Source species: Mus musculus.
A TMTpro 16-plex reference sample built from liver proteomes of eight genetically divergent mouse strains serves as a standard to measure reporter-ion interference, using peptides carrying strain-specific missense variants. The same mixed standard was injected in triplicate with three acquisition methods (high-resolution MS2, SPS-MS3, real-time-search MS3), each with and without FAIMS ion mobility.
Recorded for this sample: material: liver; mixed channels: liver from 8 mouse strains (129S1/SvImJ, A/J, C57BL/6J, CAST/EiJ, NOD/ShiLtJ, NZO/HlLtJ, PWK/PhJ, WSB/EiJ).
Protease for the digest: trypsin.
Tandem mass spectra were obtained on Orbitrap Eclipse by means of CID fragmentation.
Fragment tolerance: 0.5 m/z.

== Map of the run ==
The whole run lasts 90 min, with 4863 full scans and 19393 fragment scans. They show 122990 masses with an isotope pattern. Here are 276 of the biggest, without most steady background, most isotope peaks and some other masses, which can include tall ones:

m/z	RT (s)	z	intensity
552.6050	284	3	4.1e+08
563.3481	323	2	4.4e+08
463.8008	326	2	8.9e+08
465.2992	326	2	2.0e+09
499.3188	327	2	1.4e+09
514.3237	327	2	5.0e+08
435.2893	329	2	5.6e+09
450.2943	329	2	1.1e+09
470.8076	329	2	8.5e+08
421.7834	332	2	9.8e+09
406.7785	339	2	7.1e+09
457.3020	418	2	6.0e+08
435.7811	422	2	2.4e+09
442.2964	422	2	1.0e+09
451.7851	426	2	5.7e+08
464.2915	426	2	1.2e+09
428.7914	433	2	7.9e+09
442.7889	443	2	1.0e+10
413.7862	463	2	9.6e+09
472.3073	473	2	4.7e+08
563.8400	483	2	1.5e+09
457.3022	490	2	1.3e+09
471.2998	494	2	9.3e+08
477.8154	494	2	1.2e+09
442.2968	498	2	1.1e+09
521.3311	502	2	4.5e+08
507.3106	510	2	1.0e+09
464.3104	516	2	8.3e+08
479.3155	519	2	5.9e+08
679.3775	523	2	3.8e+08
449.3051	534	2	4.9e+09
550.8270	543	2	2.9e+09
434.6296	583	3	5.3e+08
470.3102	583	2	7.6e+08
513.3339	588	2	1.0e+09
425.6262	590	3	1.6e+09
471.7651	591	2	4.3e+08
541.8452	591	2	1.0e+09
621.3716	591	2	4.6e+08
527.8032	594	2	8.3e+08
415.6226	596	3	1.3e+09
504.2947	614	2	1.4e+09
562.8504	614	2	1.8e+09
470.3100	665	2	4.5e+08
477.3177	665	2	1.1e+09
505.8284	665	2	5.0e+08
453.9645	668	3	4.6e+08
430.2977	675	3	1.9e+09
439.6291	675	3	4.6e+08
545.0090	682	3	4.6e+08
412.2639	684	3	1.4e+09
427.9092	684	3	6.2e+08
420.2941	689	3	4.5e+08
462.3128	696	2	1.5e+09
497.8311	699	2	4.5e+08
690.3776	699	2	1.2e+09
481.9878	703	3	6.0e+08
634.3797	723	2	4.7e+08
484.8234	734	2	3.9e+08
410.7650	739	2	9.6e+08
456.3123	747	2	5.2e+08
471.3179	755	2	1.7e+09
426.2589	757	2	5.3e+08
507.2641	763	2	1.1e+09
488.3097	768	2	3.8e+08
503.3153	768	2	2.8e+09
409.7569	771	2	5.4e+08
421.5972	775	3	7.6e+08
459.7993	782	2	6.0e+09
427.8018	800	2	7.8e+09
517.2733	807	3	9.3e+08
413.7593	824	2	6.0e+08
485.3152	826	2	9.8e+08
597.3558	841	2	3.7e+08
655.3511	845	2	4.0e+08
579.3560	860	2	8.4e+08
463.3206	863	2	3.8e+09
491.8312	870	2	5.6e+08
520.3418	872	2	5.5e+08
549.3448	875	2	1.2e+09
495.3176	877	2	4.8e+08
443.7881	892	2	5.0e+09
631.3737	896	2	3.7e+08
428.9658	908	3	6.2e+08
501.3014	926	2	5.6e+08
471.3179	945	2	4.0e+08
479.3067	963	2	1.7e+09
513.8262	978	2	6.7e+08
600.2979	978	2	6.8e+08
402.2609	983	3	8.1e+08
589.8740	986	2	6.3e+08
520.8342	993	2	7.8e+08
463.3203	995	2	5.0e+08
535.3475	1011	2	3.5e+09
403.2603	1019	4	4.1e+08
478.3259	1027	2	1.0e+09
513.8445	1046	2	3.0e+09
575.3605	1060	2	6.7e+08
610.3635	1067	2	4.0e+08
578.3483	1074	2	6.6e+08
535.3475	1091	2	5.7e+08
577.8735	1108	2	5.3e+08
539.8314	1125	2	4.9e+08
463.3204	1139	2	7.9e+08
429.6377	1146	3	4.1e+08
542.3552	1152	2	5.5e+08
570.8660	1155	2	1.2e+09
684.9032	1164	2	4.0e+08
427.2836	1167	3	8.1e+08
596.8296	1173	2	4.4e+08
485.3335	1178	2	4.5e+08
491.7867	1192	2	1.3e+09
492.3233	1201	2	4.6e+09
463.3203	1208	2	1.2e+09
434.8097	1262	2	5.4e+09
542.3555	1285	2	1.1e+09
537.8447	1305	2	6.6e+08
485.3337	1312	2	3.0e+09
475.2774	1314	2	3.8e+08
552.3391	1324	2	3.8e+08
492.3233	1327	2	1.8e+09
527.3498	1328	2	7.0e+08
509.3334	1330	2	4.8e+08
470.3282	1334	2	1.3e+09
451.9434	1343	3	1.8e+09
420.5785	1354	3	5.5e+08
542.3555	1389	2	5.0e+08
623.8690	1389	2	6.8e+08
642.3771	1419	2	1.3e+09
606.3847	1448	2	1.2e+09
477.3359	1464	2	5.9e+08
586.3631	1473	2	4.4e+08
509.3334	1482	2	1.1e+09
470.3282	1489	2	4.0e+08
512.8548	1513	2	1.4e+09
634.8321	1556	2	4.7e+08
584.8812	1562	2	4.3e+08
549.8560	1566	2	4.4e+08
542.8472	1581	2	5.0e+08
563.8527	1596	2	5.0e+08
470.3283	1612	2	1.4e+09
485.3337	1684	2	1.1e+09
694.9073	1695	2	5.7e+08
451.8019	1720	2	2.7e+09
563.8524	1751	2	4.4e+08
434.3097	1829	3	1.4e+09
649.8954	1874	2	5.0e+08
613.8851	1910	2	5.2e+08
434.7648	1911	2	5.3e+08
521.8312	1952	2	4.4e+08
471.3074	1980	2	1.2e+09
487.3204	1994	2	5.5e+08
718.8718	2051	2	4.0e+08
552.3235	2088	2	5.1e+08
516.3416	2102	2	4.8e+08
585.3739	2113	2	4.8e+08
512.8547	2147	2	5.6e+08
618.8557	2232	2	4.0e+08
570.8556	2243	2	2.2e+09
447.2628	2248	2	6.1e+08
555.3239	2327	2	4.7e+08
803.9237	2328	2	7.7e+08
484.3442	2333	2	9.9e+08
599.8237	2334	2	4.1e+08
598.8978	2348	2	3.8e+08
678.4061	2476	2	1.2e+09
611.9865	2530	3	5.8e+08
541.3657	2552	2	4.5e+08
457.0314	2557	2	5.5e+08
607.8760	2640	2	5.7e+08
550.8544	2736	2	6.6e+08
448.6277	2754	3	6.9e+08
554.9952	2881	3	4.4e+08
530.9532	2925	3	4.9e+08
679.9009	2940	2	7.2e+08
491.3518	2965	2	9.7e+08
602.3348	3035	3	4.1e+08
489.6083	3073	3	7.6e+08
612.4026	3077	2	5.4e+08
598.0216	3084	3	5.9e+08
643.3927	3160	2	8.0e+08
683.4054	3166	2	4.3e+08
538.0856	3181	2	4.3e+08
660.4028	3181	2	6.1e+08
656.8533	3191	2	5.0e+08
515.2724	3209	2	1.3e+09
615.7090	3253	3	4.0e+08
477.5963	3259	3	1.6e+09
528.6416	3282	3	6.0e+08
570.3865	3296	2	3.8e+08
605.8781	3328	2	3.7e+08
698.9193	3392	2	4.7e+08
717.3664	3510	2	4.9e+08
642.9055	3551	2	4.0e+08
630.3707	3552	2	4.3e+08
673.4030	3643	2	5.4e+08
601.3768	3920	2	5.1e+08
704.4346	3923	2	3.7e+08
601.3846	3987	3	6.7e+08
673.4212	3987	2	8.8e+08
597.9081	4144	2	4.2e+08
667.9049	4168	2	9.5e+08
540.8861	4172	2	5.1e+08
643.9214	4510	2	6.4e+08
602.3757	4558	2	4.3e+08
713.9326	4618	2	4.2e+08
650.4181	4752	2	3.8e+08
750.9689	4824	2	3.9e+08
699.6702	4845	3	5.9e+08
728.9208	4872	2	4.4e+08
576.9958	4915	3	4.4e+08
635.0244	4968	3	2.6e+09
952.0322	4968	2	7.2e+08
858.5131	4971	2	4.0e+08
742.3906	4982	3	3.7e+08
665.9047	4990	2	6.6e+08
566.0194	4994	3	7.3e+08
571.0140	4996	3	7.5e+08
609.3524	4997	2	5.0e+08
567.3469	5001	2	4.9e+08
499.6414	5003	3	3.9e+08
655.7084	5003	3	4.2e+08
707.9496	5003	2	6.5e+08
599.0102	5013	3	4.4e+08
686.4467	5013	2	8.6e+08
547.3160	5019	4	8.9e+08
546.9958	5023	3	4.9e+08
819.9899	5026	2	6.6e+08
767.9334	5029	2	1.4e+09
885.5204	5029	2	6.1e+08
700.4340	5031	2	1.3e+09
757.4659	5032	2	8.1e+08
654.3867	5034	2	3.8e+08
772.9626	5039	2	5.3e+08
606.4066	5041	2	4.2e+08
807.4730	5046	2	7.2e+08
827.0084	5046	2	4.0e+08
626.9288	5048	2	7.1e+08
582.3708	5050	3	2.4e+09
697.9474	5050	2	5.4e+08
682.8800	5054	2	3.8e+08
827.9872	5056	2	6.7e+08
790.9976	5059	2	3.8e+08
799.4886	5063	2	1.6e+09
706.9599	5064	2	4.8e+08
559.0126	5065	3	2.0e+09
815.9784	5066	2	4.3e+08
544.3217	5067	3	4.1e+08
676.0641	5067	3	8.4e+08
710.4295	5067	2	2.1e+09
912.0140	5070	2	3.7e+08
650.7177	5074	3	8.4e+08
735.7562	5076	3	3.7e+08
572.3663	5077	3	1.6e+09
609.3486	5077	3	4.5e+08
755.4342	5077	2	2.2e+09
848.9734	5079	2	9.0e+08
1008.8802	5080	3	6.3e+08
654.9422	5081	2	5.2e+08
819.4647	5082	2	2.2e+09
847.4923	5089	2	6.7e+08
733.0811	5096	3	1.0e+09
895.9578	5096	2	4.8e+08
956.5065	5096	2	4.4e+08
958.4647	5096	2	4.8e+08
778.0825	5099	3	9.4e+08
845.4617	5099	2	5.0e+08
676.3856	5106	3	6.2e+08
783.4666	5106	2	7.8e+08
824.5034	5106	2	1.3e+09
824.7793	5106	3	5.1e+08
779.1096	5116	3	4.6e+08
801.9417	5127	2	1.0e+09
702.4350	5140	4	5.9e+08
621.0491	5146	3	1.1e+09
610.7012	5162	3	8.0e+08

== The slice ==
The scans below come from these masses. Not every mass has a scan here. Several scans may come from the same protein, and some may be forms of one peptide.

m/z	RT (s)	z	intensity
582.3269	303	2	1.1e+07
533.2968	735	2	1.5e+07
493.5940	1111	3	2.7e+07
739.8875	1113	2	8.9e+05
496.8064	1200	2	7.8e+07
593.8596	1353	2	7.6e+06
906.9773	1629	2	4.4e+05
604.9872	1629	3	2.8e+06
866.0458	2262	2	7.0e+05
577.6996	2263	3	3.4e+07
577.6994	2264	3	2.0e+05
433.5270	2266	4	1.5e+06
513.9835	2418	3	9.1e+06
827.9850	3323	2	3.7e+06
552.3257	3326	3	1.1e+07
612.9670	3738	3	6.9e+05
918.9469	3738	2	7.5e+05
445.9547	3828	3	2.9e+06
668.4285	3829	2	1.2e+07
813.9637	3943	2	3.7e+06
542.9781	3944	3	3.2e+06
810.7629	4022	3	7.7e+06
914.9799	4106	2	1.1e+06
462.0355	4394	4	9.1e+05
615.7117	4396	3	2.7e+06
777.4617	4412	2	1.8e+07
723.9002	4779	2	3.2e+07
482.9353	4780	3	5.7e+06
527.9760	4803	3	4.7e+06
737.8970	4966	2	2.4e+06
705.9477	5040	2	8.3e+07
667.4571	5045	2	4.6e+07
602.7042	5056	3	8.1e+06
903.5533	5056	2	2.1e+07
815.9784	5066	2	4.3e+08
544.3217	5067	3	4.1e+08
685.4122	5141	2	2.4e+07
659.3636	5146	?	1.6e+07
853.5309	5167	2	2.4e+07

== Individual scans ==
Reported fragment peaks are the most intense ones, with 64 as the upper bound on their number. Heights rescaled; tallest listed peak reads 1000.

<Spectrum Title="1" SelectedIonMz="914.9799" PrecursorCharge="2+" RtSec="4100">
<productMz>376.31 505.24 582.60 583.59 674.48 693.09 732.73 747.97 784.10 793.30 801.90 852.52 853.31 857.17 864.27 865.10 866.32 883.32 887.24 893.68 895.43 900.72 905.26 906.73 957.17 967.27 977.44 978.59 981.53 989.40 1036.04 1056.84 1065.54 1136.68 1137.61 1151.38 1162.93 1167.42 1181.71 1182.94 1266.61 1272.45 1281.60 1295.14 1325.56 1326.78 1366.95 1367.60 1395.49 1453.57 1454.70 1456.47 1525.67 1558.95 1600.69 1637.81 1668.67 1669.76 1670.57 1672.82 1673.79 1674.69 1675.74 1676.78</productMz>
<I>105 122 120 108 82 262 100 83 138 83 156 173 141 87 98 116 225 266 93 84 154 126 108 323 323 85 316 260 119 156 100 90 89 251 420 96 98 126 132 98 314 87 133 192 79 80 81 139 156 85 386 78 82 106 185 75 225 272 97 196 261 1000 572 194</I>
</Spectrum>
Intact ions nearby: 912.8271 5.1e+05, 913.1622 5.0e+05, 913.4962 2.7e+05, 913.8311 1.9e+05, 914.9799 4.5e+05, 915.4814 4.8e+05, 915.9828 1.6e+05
Suggested sequence: (tmtpro)-ASTEGNIGFVNYPR
Assignment confidence: 65%
Close rivals: other (prob. 35%)
Source protein: Long-chain fatty acid transport protein 2 (Slc27a2, O35488), if the peptide is right
Fragment matches: b1 at 376.31 | y7 at 852.52 | b6 at 864.27 | b7 at 977.44 | y10 at 1136.68 | b9 at 1181.71 | y13 at 1453.57 | b13-NH3 at 1637.81

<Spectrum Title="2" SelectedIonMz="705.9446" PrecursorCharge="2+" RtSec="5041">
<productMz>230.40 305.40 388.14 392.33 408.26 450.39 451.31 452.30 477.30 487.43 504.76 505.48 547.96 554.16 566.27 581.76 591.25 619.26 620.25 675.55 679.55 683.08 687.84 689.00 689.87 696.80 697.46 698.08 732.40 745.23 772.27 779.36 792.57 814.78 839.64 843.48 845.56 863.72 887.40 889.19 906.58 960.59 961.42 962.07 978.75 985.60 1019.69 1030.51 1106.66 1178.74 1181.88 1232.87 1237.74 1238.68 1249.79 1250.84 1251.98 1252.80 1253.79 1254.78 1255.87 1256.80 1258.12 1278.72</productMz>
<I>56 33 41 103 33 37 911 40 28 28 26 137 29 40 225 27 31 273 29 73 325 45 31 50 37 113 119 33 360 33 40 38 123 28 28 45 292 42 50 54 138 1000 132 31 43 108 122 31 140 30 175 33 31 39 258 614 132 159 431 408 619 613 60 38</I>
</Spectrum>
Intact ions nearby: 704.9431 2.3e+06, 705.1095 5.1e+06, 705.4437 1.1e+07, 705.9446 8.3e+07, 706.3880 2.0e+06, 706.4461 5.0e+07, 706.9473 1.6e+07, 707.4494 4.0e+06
Suggested sequence: (tmtpro)-SLNILDK(tmtpro)
Assignment confidence: 95%
Source protein: Carboxylesterase 3B (Ces3b, Q8VCU1) (or a close relative)
Fragment matches: b1 at 392.33 | y1 at 451.31 | y1 13C at 452.30 | a2 at 477.30 | b2-H2O at 487.43 | b2 at 505.48 | y2 at 566.27 | b3 at 619.26 | b3 13C at 620.25 | y3 at 679.55 | prec-H2O^2+ at 696.80 | b4 at 732.40 | y4 at 792.57 | b5 at 845.56 | y5 at 906.58 | b6 at 960.59 | b6 13C at 961.42 | y6 at 1019.69

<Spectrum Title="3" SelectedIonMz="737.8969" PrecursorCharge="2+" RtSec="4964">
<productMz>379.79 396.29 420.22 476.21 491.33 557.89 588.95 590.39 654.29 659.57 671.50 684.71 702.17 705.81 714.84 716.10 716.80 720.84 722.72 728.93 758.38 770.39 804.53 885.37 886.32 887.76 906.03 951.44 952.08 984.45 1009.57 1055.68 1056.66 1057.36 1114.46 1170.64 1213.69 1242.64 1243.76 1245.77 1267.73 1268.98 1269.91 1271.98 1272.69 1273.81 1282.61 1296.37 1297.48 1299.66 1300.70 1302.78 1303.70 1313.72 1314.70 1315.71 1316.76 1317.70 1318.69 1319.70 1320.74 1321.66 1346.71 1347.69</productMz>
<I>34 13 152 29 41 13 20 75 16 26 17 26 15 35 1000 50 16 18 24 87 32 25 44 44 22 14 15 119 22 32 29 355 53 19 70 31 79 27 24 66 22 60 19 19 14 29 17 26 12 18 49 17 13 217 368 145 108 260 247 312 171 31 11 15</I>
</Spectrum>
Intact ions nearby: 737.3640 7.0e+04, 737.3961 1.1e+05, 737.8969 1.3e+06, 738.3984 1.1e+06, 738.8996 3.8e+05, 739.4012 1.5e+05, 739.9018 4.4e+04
Suggested sequence: (tmtpro)-DAVS(fo)VFYVSR
Assignment confidence: 90%
Source protein: Long-chain fatty acid transport protein 2 (Slc27a2, O35488)
Fragment matches: b1 at 420.22 | b2 at 491.33 | b3 at 590.39 | prec-H2O^2+ at 728.93 | y6 at 770.39 | b5 at 804.53 | y7 at 885.37 | y7 13C at 886.32 | b6 at 951.44 | y8 at 984.45 | y9 at 1055.68 | y9 13C at 1056.66 | b7 at 1114.46 | b8 at 1213.69 | b9 at 1300.70

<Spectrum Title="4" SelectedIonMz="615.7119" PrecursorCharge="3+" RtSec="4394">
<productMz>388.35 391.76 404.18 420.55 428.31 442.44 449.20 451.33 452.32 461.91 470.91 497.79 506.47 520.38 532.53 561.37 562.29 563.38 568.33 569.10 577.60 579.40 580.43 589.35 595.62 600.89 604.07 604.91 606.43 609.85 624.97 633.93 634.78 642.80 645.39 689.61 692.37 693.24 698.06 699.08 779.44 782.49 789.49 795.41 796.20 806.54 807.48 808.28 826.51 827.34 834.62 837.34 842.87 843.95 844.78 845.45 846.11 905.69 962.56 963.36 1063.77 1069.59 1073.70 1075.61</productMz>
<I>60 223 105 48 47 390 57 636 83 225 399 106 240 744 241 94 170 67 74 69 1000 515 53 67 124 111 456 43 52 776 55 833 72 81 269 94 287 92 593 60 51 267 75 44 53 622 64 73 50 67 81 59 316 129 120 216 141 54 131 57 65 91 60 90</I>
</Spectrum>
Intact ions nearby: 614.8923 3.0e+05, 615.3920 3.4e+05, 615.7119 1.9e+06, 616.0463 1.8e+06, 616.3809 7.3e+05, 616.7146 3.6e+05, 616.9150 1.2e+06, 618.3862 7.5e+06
Suggested sequence: (tmtpro)-GLGIHTGVNLQK(tmtpro)
Assignment confidence: 99%
Source protein: Hydroxymethylglutaryl-CoA lyase, mitochondrial (Hmgcl, P38060)
Fragment matches: b5^2+ at 391.76 | b6^2+ at 442.44 | y1 at 451.33 | y1 13C at 452.32 | b7-H2O^2+ at 461.91 | b7^2+ at 470.91 | b8^2+ at 520.38 | y7^2+ at 532.53 | y2-H2O at 561.37 | y2-NH3 at 562.29 | y2-NH3 13C at 563.38 | b9-H2O^2+ at 568.33 | b9^2+ at 577.60 | y2 at 579.40 | y2 13C at 580.43 | y8^2+ at 600.89 | prec-H2O^3+ at 609.85 | b10^2+ at 633.93 | b4 at 645.39 | y3 at 692.37 | y3 13C at 693.24 | b11^2+ at 698.06 | b5 at 782.49 | y4-NH3 at 789.49 | y4 at 806.54 | y4 13C at 807.48 | y5 at 905.69 | y6 at 962.56 | y6 13C at 963.36 | y7 at 1063.77

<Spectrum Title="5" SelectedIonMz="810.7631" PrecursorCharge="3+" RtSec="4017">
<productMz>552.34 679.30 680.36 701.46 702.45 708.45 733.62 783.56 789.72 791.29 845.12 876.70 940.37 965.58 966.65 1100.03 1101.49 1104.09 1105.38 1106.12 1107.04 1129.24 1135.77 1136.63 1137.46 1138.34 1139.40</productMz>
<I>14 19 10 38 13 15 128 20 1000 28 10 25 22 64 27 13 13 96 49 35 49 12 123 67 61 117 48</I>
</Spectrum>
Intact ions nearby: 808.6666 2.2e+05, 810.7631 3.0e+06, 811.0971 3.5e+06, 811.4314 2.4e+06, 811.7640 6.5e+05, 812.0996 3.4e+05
Suggested sequence: (tmtpro)-PYNPSM(ox)SRPDAWGVTK(tmtpro)
Assignment confidence: 50%
Close rivals: (tmtpro)-PYNPSMSRP(ox)DAWGVTK(tmtpro) (prob. 10%); (tmtpro)-PYNP(ox)SMSRPDAWGVTK(tmtpro) (prob. 10%); other (prob. 30%)
Too few site-determining ions to place the modification firmly.
Source protein: Betaine--homocysteine S-methyltransferase 1 (Bhmt, O35490), if the peptide is right
Fragment matches for the first candidate: b10^2+ at 733.62 | y6 at 965.58 | y6 13C at 966.65

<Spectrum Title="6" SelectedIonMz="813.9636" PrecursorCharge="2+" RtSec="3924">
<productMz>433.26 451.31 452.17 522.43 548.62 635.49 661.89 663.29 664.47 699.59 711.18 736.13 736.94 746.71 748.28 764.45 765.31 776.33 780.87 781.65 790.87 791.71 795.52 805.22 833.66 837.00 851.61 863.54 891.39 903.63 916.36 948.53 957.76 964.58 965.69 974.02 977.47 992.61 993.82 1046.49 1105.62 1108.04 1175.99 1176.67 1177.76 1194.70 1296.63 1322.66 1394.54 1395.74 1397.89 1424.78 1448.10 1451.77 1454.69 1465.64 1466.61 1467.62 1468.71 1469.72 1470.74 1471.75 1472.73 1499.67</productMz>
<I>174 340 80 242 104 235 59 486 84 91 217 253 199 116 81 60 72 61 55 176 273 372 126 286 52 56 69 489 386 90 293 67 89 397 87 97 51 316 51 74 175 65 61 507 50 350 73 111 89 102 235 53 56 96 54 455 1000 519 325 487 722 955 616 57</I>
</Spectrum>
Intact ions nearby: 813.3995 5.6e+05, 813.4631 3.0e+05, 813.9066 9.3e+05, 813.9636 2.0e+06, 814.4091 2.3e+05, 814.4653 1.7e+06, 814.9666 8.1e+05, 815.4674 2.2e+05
Suggested sequence: (tmtpro)-QS(fo)DLDTLAK(tmtpro)
Assignment confidence: 90%
Source protein: Ornithine transcarbamylase, mitochondrial (Otc, P11725)
Fragment matches: b1 at 433.26 | y1 at 451.31 | y1 13C at 452.17 | y2 at 522.43 | y3 at 635.49 | b3 at 663.29 | b3 13C at 664.47 | b4 at 776.33 | prec-H2O^2+ at 805.22 | y5-H2O at 833.66 | y5 at 851.61 | b5 at 891.39 | y6 at 964.58 | y6 13C at 965.69 | b6 at 992.61 | b7 at 1105.62 | b8 at 1176.67 | b8 13C at 1177.76 | y8 at 1194.70

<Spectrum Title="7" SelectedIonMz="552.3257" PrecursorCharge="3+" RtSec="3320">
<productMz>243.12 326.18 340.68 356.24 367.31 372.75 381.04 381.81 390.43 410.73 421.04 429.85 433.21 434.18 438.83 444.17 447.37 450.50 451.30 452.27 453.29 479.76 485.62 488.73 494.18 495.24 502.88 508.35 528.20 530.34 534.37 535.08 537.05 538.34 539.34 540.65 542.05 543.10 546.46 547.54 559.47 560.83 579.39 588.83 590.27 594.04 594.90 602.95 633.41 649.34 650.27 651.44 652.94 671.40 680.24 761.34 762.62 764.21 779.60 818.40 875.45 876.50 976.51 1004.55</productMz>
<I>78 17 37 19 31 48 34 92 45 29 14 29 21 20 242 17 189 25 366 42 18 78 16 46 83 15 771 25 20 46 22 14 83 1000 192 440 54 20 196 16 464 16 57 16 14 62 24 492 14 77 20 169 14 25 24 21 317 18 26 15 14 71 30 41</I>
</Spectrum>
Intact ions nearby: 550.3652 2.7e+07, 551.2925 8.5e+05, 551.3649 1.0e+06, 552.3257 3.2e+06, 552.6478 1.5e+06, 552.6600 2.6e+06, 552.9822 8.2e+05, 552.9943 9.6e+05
Suggested sequence: (tmtpro)-ENTLNQLSK(tmtpro)
Assignment confidence: 99%
Source protein: Ras GTPase-activating-like protein IQGAP2 (Iqgap2, Q3UQ44)
Fragment matches: b4-H2O^2+ at 372.75 | y4^2+ at 390.43 | b5-H2O^2+ at 429.85 | y5^2+ at 447.37 | y1 at 451.30 | y1 13C at 452.27 | b6-H2O^2+ or b6-NH3^2+ at 494.18 | b6^2+ at 502.88 | b2-H2O at 530.34 | y2 at 538.34 | y2 13C at 539.34 | prec-H2O^3+ at 546.46 | b7^2+ at 559.47 | b8^2+ at 602.95 | b3 at 649.34 | b3 13C at 650.27 | y3 at 651.44 | y4 at 779.60 | b5 at 876.50 | b6 at 1004.55

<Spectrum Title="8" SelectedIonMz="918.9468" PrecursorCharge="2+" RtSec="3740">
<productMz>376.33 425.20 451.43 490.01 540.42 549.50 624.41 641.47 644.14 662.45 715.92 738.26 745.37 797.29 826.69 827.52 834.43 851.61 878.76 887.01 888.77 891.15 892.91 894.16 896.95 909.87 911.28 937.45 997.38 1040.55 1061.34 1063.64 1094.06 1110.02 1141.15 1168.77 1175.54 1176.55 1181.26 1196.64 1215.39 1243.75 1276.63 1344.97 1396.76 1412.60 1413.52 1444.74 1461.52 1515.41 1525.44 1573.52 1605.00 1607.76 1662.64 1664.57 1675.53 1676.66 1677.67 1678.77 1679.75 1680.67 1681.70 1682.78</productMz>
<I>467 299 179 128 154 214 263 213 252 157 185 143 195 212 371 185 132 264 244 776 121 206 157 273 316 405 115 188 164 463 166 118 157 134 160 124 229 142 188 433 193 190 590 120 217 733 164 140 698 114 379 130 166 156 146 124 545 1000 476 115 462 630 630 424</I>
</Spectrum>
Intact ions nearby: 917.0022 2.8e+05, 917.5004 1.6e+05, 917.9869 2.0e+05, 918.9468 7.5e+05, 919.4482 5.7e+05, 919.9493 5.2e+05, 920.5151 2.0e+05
Suggested sequence: (tmtpro)-AGQTTYNGVTDCFR
Assignment confidence: 99%
Source protein: Electrogenic aspartate/glutamate antiporter SLC25A13, mitochondrial (Slc25a13, Q9QXX4)
Fragment matches: b1 at 376.33 | y3 at 425.20 | b4 at 662.45 | b5-H2O at 745.37 | y7 at 797.29 | prec-H2O^2+ at 909.87 | y8 at 911.28 | b7 at 1040.55 | y10 at 1175.54 | y10 13C at 1176.55 | b9 at 1196.64 | y11 at 1276.63 | b11 at 1412.60 | b11 13C at 1413.52 | y13 at 1461.52

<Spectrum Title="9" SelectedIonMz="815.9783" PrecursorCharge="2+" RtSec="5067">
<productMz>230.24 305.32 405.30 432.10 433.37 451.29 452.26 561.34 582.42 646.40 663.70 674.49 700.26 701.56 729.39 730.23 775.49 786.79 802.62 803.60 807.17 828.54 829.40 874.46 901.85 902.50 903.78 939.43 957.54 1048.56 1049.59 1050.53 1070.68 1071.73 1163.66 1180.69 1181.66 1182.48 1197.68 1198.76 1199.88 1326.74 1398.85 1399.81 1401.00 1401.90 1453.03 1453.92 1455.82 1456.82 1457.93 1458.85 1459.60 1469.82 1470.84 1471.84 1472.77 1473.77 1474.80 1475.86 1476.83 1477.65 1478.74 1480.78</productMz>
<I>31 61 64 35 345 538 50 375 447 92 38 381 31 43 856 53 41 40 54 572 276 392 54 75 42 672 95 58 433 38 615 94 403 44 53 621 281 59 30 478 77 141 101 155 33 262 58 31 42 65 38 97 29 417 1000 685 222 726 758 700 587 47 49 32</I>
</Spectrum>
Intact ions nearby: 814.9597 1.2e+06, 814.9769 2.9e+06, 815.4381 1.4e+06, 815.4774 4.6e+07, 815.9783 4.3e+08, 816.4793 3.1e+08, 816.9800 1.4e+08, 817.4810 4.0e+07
Suggested sequence: (tmtpro)-QQLEVFMK(tmtpro)
Assignment confidence: 99%
Source protein: Betaine--homocysteine S-methyltransferase 1 (Bhmt, O35490)
Fragment matches: a1 at 405.30 | b1 or y1-H2O at 433.37 | y1 at 451.29 | y1 13C at 452.26 | b2 at 561.34 | y2 at 582.42 | a3 at 646.40 | b3 at 674.49 | y3 at 729.39 | y3 13C at 730.23 | a4 at 775.49 | b4 at 803.60 | prec-H2O^2+ at 807.17 | y4 at 828.54 | y4 13C at 829.40 | b5 at 902.50 | y5 at 957.54 | b6 at 1049.59 | b6 13C at 1050.53 | y6 at 1070.68 | y6 13C at 1071.73 | b7-NH3 at 1163.66 | b7 at 1180.69 | y7 at 1198.76 | y7 13C at 1199.88

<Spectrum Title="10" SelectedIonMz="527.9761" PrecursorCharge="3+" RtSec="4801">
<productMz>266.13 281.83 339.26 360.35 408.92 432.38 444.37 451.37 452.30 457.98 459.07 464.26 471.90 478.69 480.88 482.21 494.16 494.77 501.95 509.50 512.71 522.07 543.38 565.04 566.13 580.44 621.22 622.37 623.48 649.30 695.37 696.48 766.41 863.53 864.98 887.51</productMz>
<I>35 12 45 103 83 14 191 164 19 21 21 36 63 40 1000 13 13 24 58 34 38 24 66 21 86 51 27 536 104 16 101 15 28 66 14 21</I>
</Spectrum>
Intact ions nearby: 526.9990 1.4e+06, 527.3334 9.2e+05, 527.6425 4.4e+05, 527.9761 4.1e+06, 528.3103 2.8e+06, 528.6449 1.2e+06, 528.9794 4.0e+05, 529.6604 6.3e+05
Suggested sequence: (tmtpro)-GFLPPAS(fo)EK(tmtpro)
Assignment confidence: 90%
Source protein: Betaine--homocysteine S-methyltransferase 1 (Bhmt, O35490) (or a close relative)
Fragment matches: b4^2+ at 360.35 | b5^2+ at 408.92 | b6^2+ at 444.37 | y1 at 451.37 | y1 13C at 452.30 | y6-H2O^2+ at 471.90 | y6^2+ at 480.88 | b7^2+ at 501.95 | b2 at 509.50 | prec-H2O^3+ at 522.07 | b8^2+ at 566.13 | y2 at 580.44 | b3 at 622.37 | b3 13C at 623.48 | y3 at 695.37 | y3 13C at 696.48 | y4 at 766.41 | y5 at 863.53 | b6 at 887.51

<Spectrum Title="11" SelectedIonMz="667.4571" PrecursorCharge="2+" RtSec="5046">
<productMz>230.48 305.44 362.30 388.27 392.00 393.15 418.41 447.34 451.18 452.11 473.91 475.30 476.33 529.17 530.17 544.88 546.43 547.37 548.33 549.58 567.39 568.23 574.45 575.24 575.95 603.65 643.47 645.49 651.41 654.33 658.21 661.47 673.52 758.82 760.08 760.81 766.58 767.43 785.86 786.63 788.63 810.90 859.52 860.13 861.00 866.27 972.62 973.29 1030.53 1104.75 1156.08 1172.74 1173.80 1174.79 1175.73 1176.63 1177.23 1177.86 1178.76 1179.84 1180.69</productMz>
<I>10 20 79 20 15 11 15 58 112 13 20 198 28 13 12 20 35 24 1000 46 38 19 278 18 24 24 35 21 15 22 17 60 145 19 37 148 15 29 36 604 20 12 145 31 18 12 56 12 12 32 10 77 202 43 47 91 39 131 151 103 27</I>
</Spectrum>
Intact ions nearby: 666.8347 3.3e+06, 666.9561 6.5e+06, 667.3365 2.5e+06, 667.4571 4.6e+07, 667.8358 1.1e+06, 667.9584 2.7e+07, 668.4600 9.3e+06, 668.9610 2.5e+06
Suggested sequence: (tmtpro)-GIVVIPK(tmtpro)
Assignment confidence: 98%
Source protein: Aldo-keto reductase family 1 member D1 (Akr1d1, Q8VCX1)
Fragment matches: b1 at 362.30 | a2 at 447.34 | y1 at 451.18 | y1 13C at 452.11 | b2 at 475.30 | b2 13C at 476.33 | a3 at 546.43 | y2 at 548.33 | b3 at 574.45 | y3-H2O at 643.47 | a4 at 645.49 | y3 at 661.47 | b4 at 673.52 | y4 at 760.81 | b5 at 786.63 | y5 at 859.52 | y6 at 972.62

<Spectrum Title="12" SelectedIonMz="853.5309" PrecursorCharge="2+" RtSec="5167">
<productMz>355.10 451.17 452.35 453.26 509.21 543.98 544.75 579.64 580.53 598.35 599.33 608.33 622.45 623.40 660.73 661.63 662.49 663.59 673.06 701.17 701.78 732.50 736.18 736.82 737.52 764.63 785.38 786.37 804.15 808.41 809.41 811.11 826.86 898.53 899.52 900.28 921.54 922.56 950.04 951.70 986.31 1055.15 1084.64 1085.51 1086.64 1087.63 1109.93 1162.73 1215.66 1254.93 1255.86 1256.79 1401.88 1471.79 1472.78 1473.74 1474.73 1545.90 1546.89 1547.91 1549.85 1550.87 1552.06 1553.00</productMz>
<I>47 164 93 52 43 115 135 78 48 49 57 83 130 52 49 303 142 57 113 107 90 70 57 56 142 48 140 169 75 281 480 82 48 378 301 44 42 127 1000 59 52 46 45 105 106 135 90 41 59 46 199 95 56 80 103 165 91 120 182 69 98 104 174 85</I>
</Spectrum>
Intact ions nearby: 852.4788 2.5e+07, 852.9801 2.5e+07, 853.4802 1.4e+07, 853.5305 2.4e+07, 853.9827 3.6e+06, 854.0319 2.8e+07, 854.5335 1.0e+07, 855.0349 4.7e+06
Suggested sequence: (tmtpro)-FGLYLPLFK(tmtpro)
Assignment confidence: 99%
Source protein: Electrogenic aspartate/glutamate antiporter SLC25A13, mitochondrial (Slc25a13, Q9QXX4)
Fragment matches: y1 at 451.17 | b2 at 509.21 | y2 at 598.35 | y7^2+ at 599.33 | b3 at 622.45 | b3 13C at 623.40 | b4 at 785.38 | y4 at 808.41 | b5 at 898.53 | y5 at 921.54 | y6 at 1084.64 | y8 at 1254.93 | b8 at 1255.86 | b8 13C at 1256.79

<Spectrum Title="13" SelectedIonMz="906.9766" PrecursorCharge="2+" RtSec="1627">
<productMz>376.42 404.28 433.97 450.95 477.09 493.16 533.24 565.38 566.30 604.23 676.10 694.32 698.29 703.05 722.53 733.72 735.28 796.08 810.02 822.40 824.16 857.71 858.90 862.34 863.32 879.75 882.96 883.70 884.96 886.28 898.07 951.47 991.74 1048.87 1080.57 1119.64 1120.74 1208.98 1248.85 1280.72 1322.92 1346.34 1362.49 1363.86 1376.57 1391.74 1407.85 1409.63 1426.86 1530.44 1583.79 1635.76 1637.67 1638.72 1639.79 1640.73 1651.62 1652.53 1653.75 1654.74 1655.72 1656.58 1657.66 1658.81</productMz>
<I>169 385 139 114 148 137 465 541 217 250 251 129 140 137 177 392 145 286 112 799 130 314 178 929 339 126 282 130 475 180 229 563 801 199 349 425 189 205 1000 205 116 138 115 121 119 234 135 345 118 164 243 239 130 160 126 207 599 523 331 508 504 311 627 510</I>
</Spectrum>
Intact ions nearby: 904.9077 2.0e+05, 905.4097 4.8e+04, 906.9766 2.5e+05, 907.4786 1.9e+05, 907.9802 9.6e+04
Suggested sequence: (tmtpro)-VEAEEEGAENK(tmtpro)
Assignment confidence: 99%
Source protein: High mobility group nucleosome-binding domain-containing protein 5 (Hmgn5, Q9JL35)
Fragment matches: a1 at 376.42 | b1 at 404.28 | b2 at 533.24 | y2 at 565.38 | y2 13C at 566.30 | b3 at 604.23 | y3 at 694.32 | y5 at 822.40 | b5 at 862.34 | b5 13C at 863.32 | prec-H2O^2+ at 898.07 | y6 at 951.47 | b6 at 991.74 | y7 at 1080.57 | b8 at 1119.64 | b8 13C at 1120.74 | y9 at 1280.72 | b10 at 1362.49 | y10-H2O at 1391.74 | y10 at 1409.63

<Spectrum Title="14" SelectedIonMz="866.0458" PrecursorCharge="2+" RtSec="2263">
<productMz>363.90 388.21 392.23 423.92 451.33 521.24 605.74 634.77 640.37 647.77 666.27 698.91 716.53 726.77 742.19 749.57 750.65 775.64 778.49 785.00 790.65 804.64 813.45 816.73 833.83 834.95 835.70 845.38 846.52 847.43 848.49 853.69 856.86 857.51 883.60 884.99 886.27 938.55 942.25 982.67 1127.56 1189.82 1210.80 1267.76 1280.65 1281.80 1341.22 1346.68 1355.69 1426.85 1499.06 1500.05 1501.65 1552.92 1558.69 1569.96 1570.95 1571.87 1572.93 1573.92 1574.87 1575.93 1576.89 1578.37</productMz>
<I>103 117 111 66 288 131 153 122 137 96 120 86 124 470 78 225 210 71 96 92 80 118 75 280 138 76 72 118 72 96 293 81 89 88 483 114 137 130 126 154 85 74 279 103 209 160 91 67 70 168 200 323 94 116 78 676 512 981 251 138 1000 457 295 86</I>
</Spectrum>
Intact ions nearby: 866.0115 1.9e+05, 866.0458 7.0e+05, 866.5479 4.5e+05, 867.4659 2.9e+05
Suggested sequence: (tmtpro)-SEVEVK(tmtpro)K(tmtpro)
Assignment confidence: 98%
Source protein: Betaine--homocysteine S-methyltransferase 1 (Bhmt, O35490)
Fragment matches: b1 at 392.23 | y1 at 451.33 | b2 at 521.24 | b5 at 848.49 | prec-H2O^2+ at 856.86 | y2 at 883.60 | y3 at 982.67 | y5 at 1210.80 | b6 at 1280.65 | b6 13C at 1281.80

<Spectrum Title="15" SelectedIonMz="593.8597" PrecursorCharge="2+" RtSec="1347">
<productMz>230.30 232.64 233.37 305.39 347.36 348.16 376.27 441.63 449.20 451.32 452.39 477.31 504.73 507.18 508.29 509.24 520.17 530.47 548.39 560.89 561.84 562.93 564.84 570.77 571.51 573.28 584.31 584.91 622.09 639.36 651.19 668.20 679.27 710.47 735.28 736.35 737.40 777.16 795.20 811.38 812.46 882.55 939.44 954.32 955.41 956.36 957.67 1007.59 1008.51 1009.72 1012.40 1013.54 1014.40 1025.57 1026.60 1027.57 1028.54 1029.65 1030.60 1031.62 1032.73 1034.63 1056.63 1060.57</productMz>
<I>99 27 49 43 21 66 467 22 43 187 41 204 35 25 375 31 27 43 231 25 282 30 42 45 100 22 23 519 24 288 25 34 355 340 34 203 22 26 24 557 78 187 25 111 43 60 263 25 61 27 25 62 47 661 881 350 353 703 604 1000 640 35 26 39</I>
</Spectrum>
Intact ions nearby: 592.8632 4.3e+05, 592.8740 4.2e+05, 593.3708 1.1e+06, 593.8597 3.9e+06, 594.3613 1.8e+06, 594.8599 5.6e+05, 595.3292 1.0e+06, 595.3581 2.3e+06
Suggested sequence: (ac)-APAGILNGK(tmtpro)
Assignment confidence: 90%
Source protein: C-1-tetrahydrofolate synthase, cytoplasmic (Mthfd1, Q922D8)
Fragment matches: y1 at 451.32 | y2 at 508.29 | y2 13C at 509.24 | prec-H2O^2+ at 584.91 | b7 at 679.27 | y4 at 735.28 | b8 at 736.35 | b8 13C at 737.40 | y8-NH3 at 1056.63

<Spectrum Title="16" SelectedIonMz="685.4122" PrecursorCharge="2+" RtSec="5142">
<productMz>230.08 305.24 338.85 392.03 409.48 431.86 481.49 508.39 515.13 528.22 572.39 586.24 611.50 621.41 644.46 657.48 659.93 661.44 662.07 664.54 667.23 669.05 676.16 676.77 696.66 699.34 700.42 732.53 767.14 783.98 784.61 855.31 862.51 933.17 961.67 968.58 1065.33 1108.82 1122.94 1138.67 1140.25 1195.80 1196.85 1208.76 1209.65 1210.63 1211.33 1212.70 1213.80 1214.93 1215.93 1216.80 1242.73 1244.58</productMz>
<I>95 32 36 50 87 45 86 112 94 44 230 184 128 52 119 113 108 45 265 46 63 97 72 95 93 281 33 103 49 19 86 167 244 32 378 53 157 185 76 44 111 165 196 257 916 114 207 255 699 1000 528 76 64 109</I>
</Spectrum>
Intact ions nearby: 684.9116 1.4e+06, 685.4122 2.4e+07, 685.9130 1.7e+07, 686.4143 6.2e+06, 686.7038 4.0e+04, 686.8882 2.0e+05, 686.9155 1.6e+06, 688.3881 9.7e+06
Suggested sequence: (tmtpro)-PLALYVFSR
Assignment confidence: 99%
Source protein: Aldehyde dehydrogenase family 3 member A2 (Aldh3a2, P47740)
Fragment matches: y3 at 409.48 | y4 at 508.39 | b2 at 515.13 | b3 at 586.24 | prec-H2O^2+ at 676.77 | b4 at 699.34 | b4 13C at 700.42 | y6 at 784.61 | y7 at 855.31 | b5 at 862.51 | b6 at 961.67 | y8 at 968.58 | b7 at 1108.82 | b8 at 1195.80

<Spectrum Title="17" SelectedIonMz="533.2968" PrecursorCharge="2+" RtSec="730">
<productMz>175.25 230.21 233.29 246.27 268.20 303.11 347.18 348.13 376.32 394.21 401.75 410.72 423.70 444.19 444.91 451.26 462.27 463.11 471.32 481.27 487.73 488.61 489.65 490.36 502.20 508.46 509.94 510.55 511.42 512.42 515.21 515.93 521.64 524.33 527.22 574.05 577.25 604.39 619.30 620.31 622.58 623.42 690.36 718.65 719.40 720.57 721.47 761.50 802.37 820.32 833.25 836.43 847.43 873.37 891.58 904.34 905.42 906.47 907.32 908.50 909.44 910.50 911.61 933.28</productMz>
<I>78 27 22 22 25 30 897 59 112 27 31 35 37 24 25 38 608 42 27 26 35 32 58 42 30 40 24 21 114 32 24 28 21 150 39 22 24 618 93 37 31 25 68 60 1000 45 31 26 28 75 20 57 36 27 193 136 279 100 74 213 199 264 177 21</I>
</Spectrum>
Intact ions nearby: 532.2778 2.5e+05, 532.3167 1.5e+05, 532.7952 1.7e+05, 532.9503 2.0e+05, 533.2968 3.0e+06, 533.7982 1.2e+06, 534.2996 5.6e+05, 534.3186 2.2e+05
Suggested sequence: (tmtpro)-ALDDTAR
Assignment confidence: 99%
Source protein: Lamin-B1 (Lmnb1, P14733)
Fragment matches: y1 at 175.25 | y2 at 246.27 | y3 at 347.18 | b1 at 376.32 | y4-H2O at 444.19 | y4 at 462.27 | y4 13C at 463.11 | b2-H2O at 471.32 | prec-H2O^2+ at 524.33 | y5 at 577.25 | b3 at 604.39 | y6 at 690.36 | b4 at 719.40 | b4 13C at 720.57 | b5-H2O at 802.37 | b6 at 891.58

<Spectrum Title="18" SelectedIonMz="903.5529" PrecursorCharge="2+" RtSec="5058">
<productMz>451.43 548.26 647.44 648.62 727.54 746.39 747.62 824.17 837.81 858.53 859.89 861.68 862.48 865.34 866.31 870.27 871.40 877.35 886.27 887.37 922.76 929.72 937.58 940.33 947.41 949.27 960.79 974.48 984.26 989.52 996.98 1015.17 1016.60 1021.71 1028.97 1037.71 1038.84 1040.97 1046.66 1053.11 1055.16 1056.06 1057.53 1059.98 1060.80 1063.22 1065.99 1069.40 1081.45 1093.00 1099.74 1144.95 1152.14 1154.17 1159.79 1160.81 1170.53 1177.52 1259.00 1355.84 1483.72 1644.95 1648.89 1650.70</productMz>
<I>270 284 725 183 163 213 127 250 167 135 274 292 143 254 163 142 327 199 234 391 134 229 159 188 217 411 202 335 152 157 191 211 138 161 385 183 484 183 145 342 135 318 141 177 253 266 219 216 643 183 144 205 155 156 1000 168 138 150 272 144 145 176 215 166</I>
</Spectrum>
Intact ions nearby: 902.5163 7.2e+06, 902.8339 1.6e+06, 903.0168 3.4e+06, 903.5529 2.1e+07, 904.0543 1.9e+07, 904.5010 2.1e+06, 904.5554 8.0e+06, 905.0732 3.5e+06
Suggested sequence: (tmtpro)-QDAQSLLVPVK(tmtpro)
Assignment confidence: 95%
Source protein: Alpha-aminoadipic semialdehyde synthase, mitochondrial (Aass, Q99K67)
Fragment matches: y1 at 451.43 | b2 at 548.26 | y3 at 647.44 | y3 13C at 648.62 | y4 at 746.39 | y5 at 859.89 | b6-H2O at 929.72 | y7 at 1059.98 | b7 at 1060.80 | b8 at 1159.79 | b8 13C at 1160.81 | y9 at 1259.00 | b10 at 1355.84

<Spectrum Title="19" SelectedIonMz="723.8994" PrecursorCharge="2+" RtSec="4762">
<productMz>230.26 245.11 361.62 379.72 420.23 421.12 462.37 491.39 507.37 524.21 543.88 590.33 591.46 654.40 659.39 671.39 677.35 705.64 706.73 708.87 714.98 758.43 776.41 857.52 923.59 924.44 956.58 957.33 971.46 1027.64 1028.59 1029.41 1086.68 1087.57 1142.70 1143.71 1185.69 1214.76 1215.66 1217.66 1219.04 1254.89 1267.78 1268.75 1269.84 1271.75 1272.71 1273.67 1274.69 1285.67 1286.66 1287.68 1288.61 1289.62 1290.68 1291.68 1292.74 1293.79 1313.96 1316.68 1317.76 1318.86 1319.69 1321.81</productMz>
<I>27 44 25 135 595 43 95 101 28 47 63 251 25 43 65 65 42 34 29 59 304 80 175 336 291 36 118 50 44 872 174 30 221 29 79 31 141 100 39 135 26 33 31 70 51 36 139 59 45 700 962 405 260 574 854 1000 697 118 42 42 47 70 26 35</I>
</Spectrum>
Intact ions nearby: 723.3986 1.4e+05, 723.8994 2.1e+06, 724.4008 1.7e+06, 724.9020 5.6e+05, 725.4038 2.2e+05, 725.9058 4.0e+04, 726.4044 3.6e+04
Compared with scan 3, this peptide measures about 27.99 Da lighter. Shared peaks include scan 3's b1, b2 and b3. Moved by the same mass: scan 3's b5 to 776.41, b6 to 923.59, b7 to 1086.68, b8 to 1185.69, b9 to 1272.71.
Suggested sequence: (tmtpro)-DAVSVFYVSR
Assignment confidence: 99%
Source protein: Long-chain fatty acid transport protein 2 (Slc27a2, O35488)
Fragment matches: y2-NH3 at 245.11 | b1 at 420.23 | b1 13C at 421.12 | b2 at 491.39 | y4-NH3 at 507.37 | y4 at 524.21 | b3 at 590.33 | b3 13C at 591.46 | y5-NH3 at 654.40 | b4-H2O at 659.39 | y5 at 671.39 | b4 at 677.35 | prec-H2O^2+ at 714.98 | b5-H2O at 758.43 | b5 at 776.41 | y7 at 857.52 | b6 at 923.59 | b6 13C at 924.44 | y8 at 956.58 | y9 at 1027.64 | y9 13C at 1028.59 | b7 at 1086.68 | b7 13C at 1087.57 | b8 at 1185.69 | b9 at 1272.71 | b9 13C at 1273.67

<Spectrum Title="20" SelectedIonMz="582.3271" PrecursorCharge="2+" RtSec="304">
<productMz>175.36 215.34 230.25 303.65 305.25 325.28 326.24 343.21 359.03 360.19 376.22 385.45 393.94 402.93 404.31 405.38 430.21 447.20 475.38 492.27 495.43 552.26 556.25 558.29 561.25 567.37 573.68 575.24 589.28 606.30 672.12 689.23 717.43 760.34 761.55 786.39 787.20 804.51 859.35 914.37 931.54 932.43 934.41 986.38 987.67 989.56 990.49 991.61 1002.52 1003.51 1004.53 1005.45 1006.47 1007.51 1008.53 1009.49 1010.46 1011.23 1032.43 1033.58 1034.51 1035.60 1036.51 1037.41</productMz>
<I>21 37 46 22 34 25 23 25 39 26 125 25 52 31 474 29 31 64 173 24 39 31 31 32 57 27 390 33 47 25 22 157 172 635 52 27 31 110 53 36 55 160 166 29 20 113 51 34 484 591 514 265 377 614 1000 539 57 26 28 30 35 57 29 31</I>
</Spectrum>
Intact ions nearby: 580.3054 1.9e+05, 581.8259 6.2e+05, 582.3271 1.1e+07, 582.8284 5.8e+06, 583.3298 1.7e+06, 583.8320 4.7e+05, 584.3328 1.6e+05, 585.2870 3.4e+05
Suggested sequence: (tmtpro)-VANQSQGR
Assignment confidence: 99%
Source protein: Peroxisomal membrane protein 11A (Pex11a, Q9Z211)
Fragment matches: y3-NH3 at 343.21 | y3 at 360.19 | a1 at 376.22 | b1 at 404.31 | b1 13C at 405.38 | y4-NH3 at 430.21 | y4 at 447.20 | b2 at 475.38 | y5-NH3 at 558.29 | prec-H2O^2+ at 573.68 | y5 at 575.24 | b3 at 589.28 | y6 at 689.23 | b4 at 717.43 | y7 at 760.34 | b5-H2O at 786.39 | b5 at 804.51 | b6 at 932.43 | b7 at 989.56 | b7 13C at 990.49

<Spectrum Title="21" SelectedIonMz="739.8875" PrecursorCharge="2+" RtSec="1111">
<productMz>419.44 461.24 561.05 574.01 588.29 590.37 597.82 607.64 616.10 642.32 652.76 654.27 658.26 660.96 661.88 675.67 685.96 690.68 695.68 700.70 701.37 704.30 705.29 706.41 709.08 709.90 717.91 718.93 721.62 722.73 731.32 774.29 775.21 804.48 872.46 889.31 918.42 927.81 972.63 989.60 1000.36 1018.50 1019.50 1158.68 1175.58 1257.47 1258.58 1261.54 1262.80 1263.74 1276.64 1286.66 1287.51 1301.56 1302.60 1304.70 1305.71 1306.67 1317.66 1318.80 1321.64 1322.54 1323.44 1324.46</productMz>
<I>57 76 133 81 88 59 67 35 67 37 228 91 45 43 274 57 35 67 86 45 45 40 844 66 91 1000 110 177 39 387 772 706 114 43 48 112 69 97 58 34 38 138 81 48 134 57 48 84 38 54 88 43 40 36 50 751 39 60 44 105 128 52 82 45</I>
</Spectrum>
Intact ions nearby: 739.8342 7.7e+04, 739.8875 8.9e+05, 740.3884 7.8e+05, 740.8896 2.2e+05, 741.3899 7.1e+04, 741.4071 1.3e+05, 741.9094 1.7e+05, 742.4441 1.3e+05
Suggested sequence: (tmtpro)-REDVNAWER
Assignment confidence: 99%
Source protein: Alpha-aminoadipic semialdehyde synthase, mitochondrial (Aass, Q99K67)
Fragment matches: b1 at 461.24 | y4 at 561.05 | b7^2+ at 588.29 | b2 at 590.37 | b8^2+ at 652.76 | y5-NH3 at 658.26 | b3 at 705.29 | b3 13C at 706.41 | y6 at 774.29 | y6 13C at 775.21 | b4 at 804.48 | y7 at 889.31 | b5 at 918.42 | b6 at 989.60 | y8-H2O at 1000.36 | y8 at 1018.50 | y8 13C at 1019.50 | b7 at 1175.58 | a8 at 1276.64 | b8-H2O at 1286.66 | b8 at 1304.70 | b8 13C at 1305.71

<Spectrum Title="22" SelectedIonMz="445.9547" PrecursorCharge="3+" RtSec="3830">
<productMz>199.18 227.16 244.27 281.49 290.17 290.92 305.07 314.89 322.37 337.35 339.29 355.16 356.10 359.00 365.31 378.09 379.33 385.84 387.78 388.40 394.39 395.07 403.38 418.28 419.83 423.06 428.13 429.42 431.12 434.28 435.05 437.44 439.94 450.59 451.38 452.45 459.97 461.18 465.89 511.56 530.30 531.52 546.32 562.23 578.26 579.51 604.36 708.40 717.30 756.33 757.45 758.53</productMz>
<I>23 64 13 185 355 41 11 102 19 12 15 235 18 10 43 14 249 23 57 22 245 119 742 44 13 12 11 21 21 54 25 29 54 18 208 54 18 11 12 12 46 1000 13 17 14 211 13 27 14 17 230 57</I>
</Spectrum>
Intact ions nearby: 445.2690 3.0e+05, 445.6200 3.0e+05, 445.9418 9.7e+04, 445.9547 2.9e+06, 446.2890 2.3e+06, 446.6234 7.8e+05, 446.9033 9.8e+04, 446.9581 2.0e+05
Suggested sequence: (tmtpro)-ILPEGAK(tmtpro)
Assignment confidence: 98%
Source protein: Dolichyl-diphosphooligosaccharide--protein glycosyltransferase subunit 1 (Rpn1, Q91YQ5)
Fragment matches: y3^2+ at 290.17 | b3^2+ at 314.89 | y4^2+ at 355.16 | b4^2+ at 379.33 | y5-H2O^2+ at 394.39 | y5^2+ at 403.38 | b1 at 418.28 | y1 at 451.38 | y1 13C at 452.45 | b2 at 531.52 | y3 at 579.51 | y4 at 708.40 | b4 at 757.45 | b4 13C at 758.53

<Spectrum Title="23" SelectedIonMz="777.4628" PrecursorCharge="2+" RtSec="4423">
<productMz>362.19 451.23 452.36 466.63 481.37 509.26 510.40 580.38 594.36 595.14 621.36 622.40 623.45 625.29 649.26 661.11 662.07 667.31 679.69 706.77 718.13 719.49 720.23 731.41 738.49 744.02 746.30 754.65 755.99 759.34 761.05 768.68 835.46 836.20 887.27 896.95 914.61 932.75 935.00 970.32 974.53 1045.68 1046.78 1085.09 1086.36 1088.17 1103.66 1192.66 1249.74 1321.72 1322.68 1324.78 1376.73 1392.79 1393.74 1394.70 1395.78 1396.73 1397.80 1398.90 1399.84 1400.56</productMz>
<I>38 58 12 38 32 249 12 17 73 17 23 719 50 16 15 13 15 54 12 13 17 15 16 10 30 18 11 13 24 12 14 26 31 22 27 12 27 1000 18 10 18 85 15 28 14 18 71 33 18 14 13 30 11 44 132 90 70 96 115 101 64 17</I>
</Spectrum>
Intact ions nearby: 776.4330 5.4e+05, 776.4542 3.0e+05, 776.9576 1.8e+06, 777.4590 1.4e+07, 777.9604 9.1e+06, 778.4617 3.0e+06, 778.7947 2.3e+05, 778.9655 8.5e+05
Compared with scan 10, this peptide measures about 28.00 Da lighter. Recurring here: scan 10's b2, b3 and y1. Moved by the same mass: scan 10's y3 to 667.31, y4 to 738.49, y5 to 835.46.
Suggested sequence: (tmtpro)-GFLPPASEK(tmtpro)
Assignment confidence: 99%
Source protein: Betaine--homocysteine S-methyltransferase 1 (Bhmt, O35490) (or a close relative)
Fragment matches: b1 at 362.19 | y1 at 451.23 | y1 13C at 452.36 | a2 at 481.37 | b2 at 509.26 | b2 13C at 510.40 | a3 at 594.36 | b3 at 622.40 | b3 13C at 623.45 | y3 at 667.31 | y4 at 738.49 | prec-H2O^2+ at 768.68 | y5 at 835.46 | y6-H2O at 914.61 | y6 at 932.75 | y7 at 1045.68 | y7 13C at 1046.78 | b8 at 1103.66 | y8 at 1192.66

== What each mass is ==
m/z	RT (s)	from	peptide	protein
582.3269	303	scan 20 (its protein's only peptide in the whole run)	(tmtpro)-VANQSQGR	Pex11a (rests on one peptide)
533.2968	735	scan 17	(tmtpro)-ALDDTAR	Lmnb1
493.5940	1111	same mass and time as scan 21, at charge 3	(tmtpro)-REDVNAWER	Aass
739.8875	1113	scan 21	(tmtpro)-REDVNAWER	Aass
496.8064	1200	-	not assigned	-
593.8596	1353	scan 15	(ac)-APAGILNGK(tmtpro)	Mthfd1
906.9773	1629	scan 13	(tmtpro)-VEAEEEGAENK(tmtpro)	Hmgn5
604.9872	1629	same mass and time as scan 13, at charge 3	(tmtpro)-VEAEEEGAENK(tmtpro)	Hmgn5
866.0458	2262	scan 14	(tmtpro)-SEVEVK(tmtpro)K(tmtpro)	Bhmt
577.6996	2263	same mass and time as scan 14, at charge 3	(tmtpro)-SEVEVK(tmtpro)K(tmtpro)	Bhmt
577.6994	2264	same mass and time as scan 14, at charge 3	(tmtpro)-SEVEVK(tmtpro)K(tmtpro)	Bhmt
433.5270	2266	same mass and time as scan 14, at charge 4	(tmtpro)-SEVEVK(tmtpro)K(tmtpro)	Bhmt
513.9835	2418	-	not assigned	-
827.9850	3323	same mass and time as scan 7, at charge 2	(tmtpro)-ENTLNQLSK(tmtpro)	Iqgap2
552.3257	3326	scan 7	(tmtpro)-ENTLNQLSK(tmtpro)	Iqgap2
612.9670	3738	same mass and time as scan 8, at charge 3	(tmtpro)-AGQTTYNGVTDCFR	Slc25a13
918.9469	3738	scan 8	(tmtpro)-AGQTTYNGVTDCFR	Slc25a13
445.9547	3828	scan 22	(tmtpro)-ILPEGAK(tmtpro)	Rpn1
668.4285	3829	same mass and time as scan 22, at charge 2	(tmtpro)-ILPEGAK(tmtpro)	Rpn1
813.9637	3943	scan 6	(tmtpro)-QS(fo)DLDTLAK(tmtpro)	Otc
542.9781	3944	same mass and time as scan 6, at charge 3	(tmtpro)-QS(fo)DLDTLAK(tmtpro)	Otc
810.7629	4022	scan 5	(tmtpro)-PYNPSM(ox)SRPDAWGVTK(tmtpro) (uncertain)	Bhmt, if the peptide is right
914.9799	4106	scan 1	(tmtpro)-ASTEGNIGFVNYPR (uncertain)	Slc27a2, if the peptide is right
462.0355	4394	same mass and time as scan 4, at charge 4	(tmtpro)-GLGIHTGVNLQK(tmtpro)	Hmgcl
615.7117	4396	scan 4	(tmtpro)-GLGIHTGVNLQK(tmtpro)	Hmgcl
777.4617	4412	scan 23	(tmtpro)-GFLPPASEK(tmtpro)	Bhmt (or a close relative)
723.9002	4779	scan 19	(tmtpro)-DAVSVFYVSR	Slc27a2
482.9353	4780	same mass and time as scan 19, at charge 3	(tmtpro)-DAVSVFYVSR	Slc27a2
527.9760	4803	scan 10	(tmtpro)-GFLPPAS(fo)EK(tmtpro)	Bhmt (or a close relative)
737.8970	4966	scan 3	(tmtpro)-DAVS(fo)VFYVSR	Slc27a2
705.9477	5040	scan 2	(tmtpro)-SLNILDK(tmtpro)	Ces3b (or a close relative)
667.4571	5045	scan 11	(tmtpro)-GIVVIPK(tmtpro)	Akr1d1
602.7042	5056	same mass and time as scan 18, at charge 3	(tmtpro)-QDAQSLLVPVK(tmtpro)	Aass
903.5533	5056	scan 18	(tmtpro)-QDAQSLLVPVK(tmtpro)	Aass
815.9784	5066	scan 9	(tmtpro)-QQLEVFMK(tmtpro)	Bhmt
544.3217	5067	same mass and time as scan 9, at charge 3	(tmtpro)-QQLEVFMK(tmtpro)	Bhmt
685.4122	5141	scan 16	(tmtpro)-PLALYVFSR	Aldh3a2
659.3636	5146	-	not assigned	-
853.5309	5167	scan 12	(tmtpro)-FGLYLPLFK(tmtpro)	Slc25a13

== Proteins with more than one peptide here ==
- Scans 8 and 12: 2 peptides of Electrogenic aspartate/glutamate antiporter SLC25A13, mitochondrial (Slc25a13, Q9QXX4). These scans cover residues 555-568 and 655-663 of its 676 residues.
- Scans 9, 10, 14 and 23: 3 peptides of Betaine--homocysteine S-methyltransferase 1 (Bhmt, O35490). These scans cover residues 133-139, 143-150 and 319-327 of its 407 residues. 1 of the peptides could also come from a close relative. Scan 5 may belong here too.
- Scans 18 and 21: 2 peptides of Alpha-aminoadipic semialdehyde synthase, mitochondrial (Aass, Q99K67). These scans cover residues 30-38 and 323-333 of its 926 residues.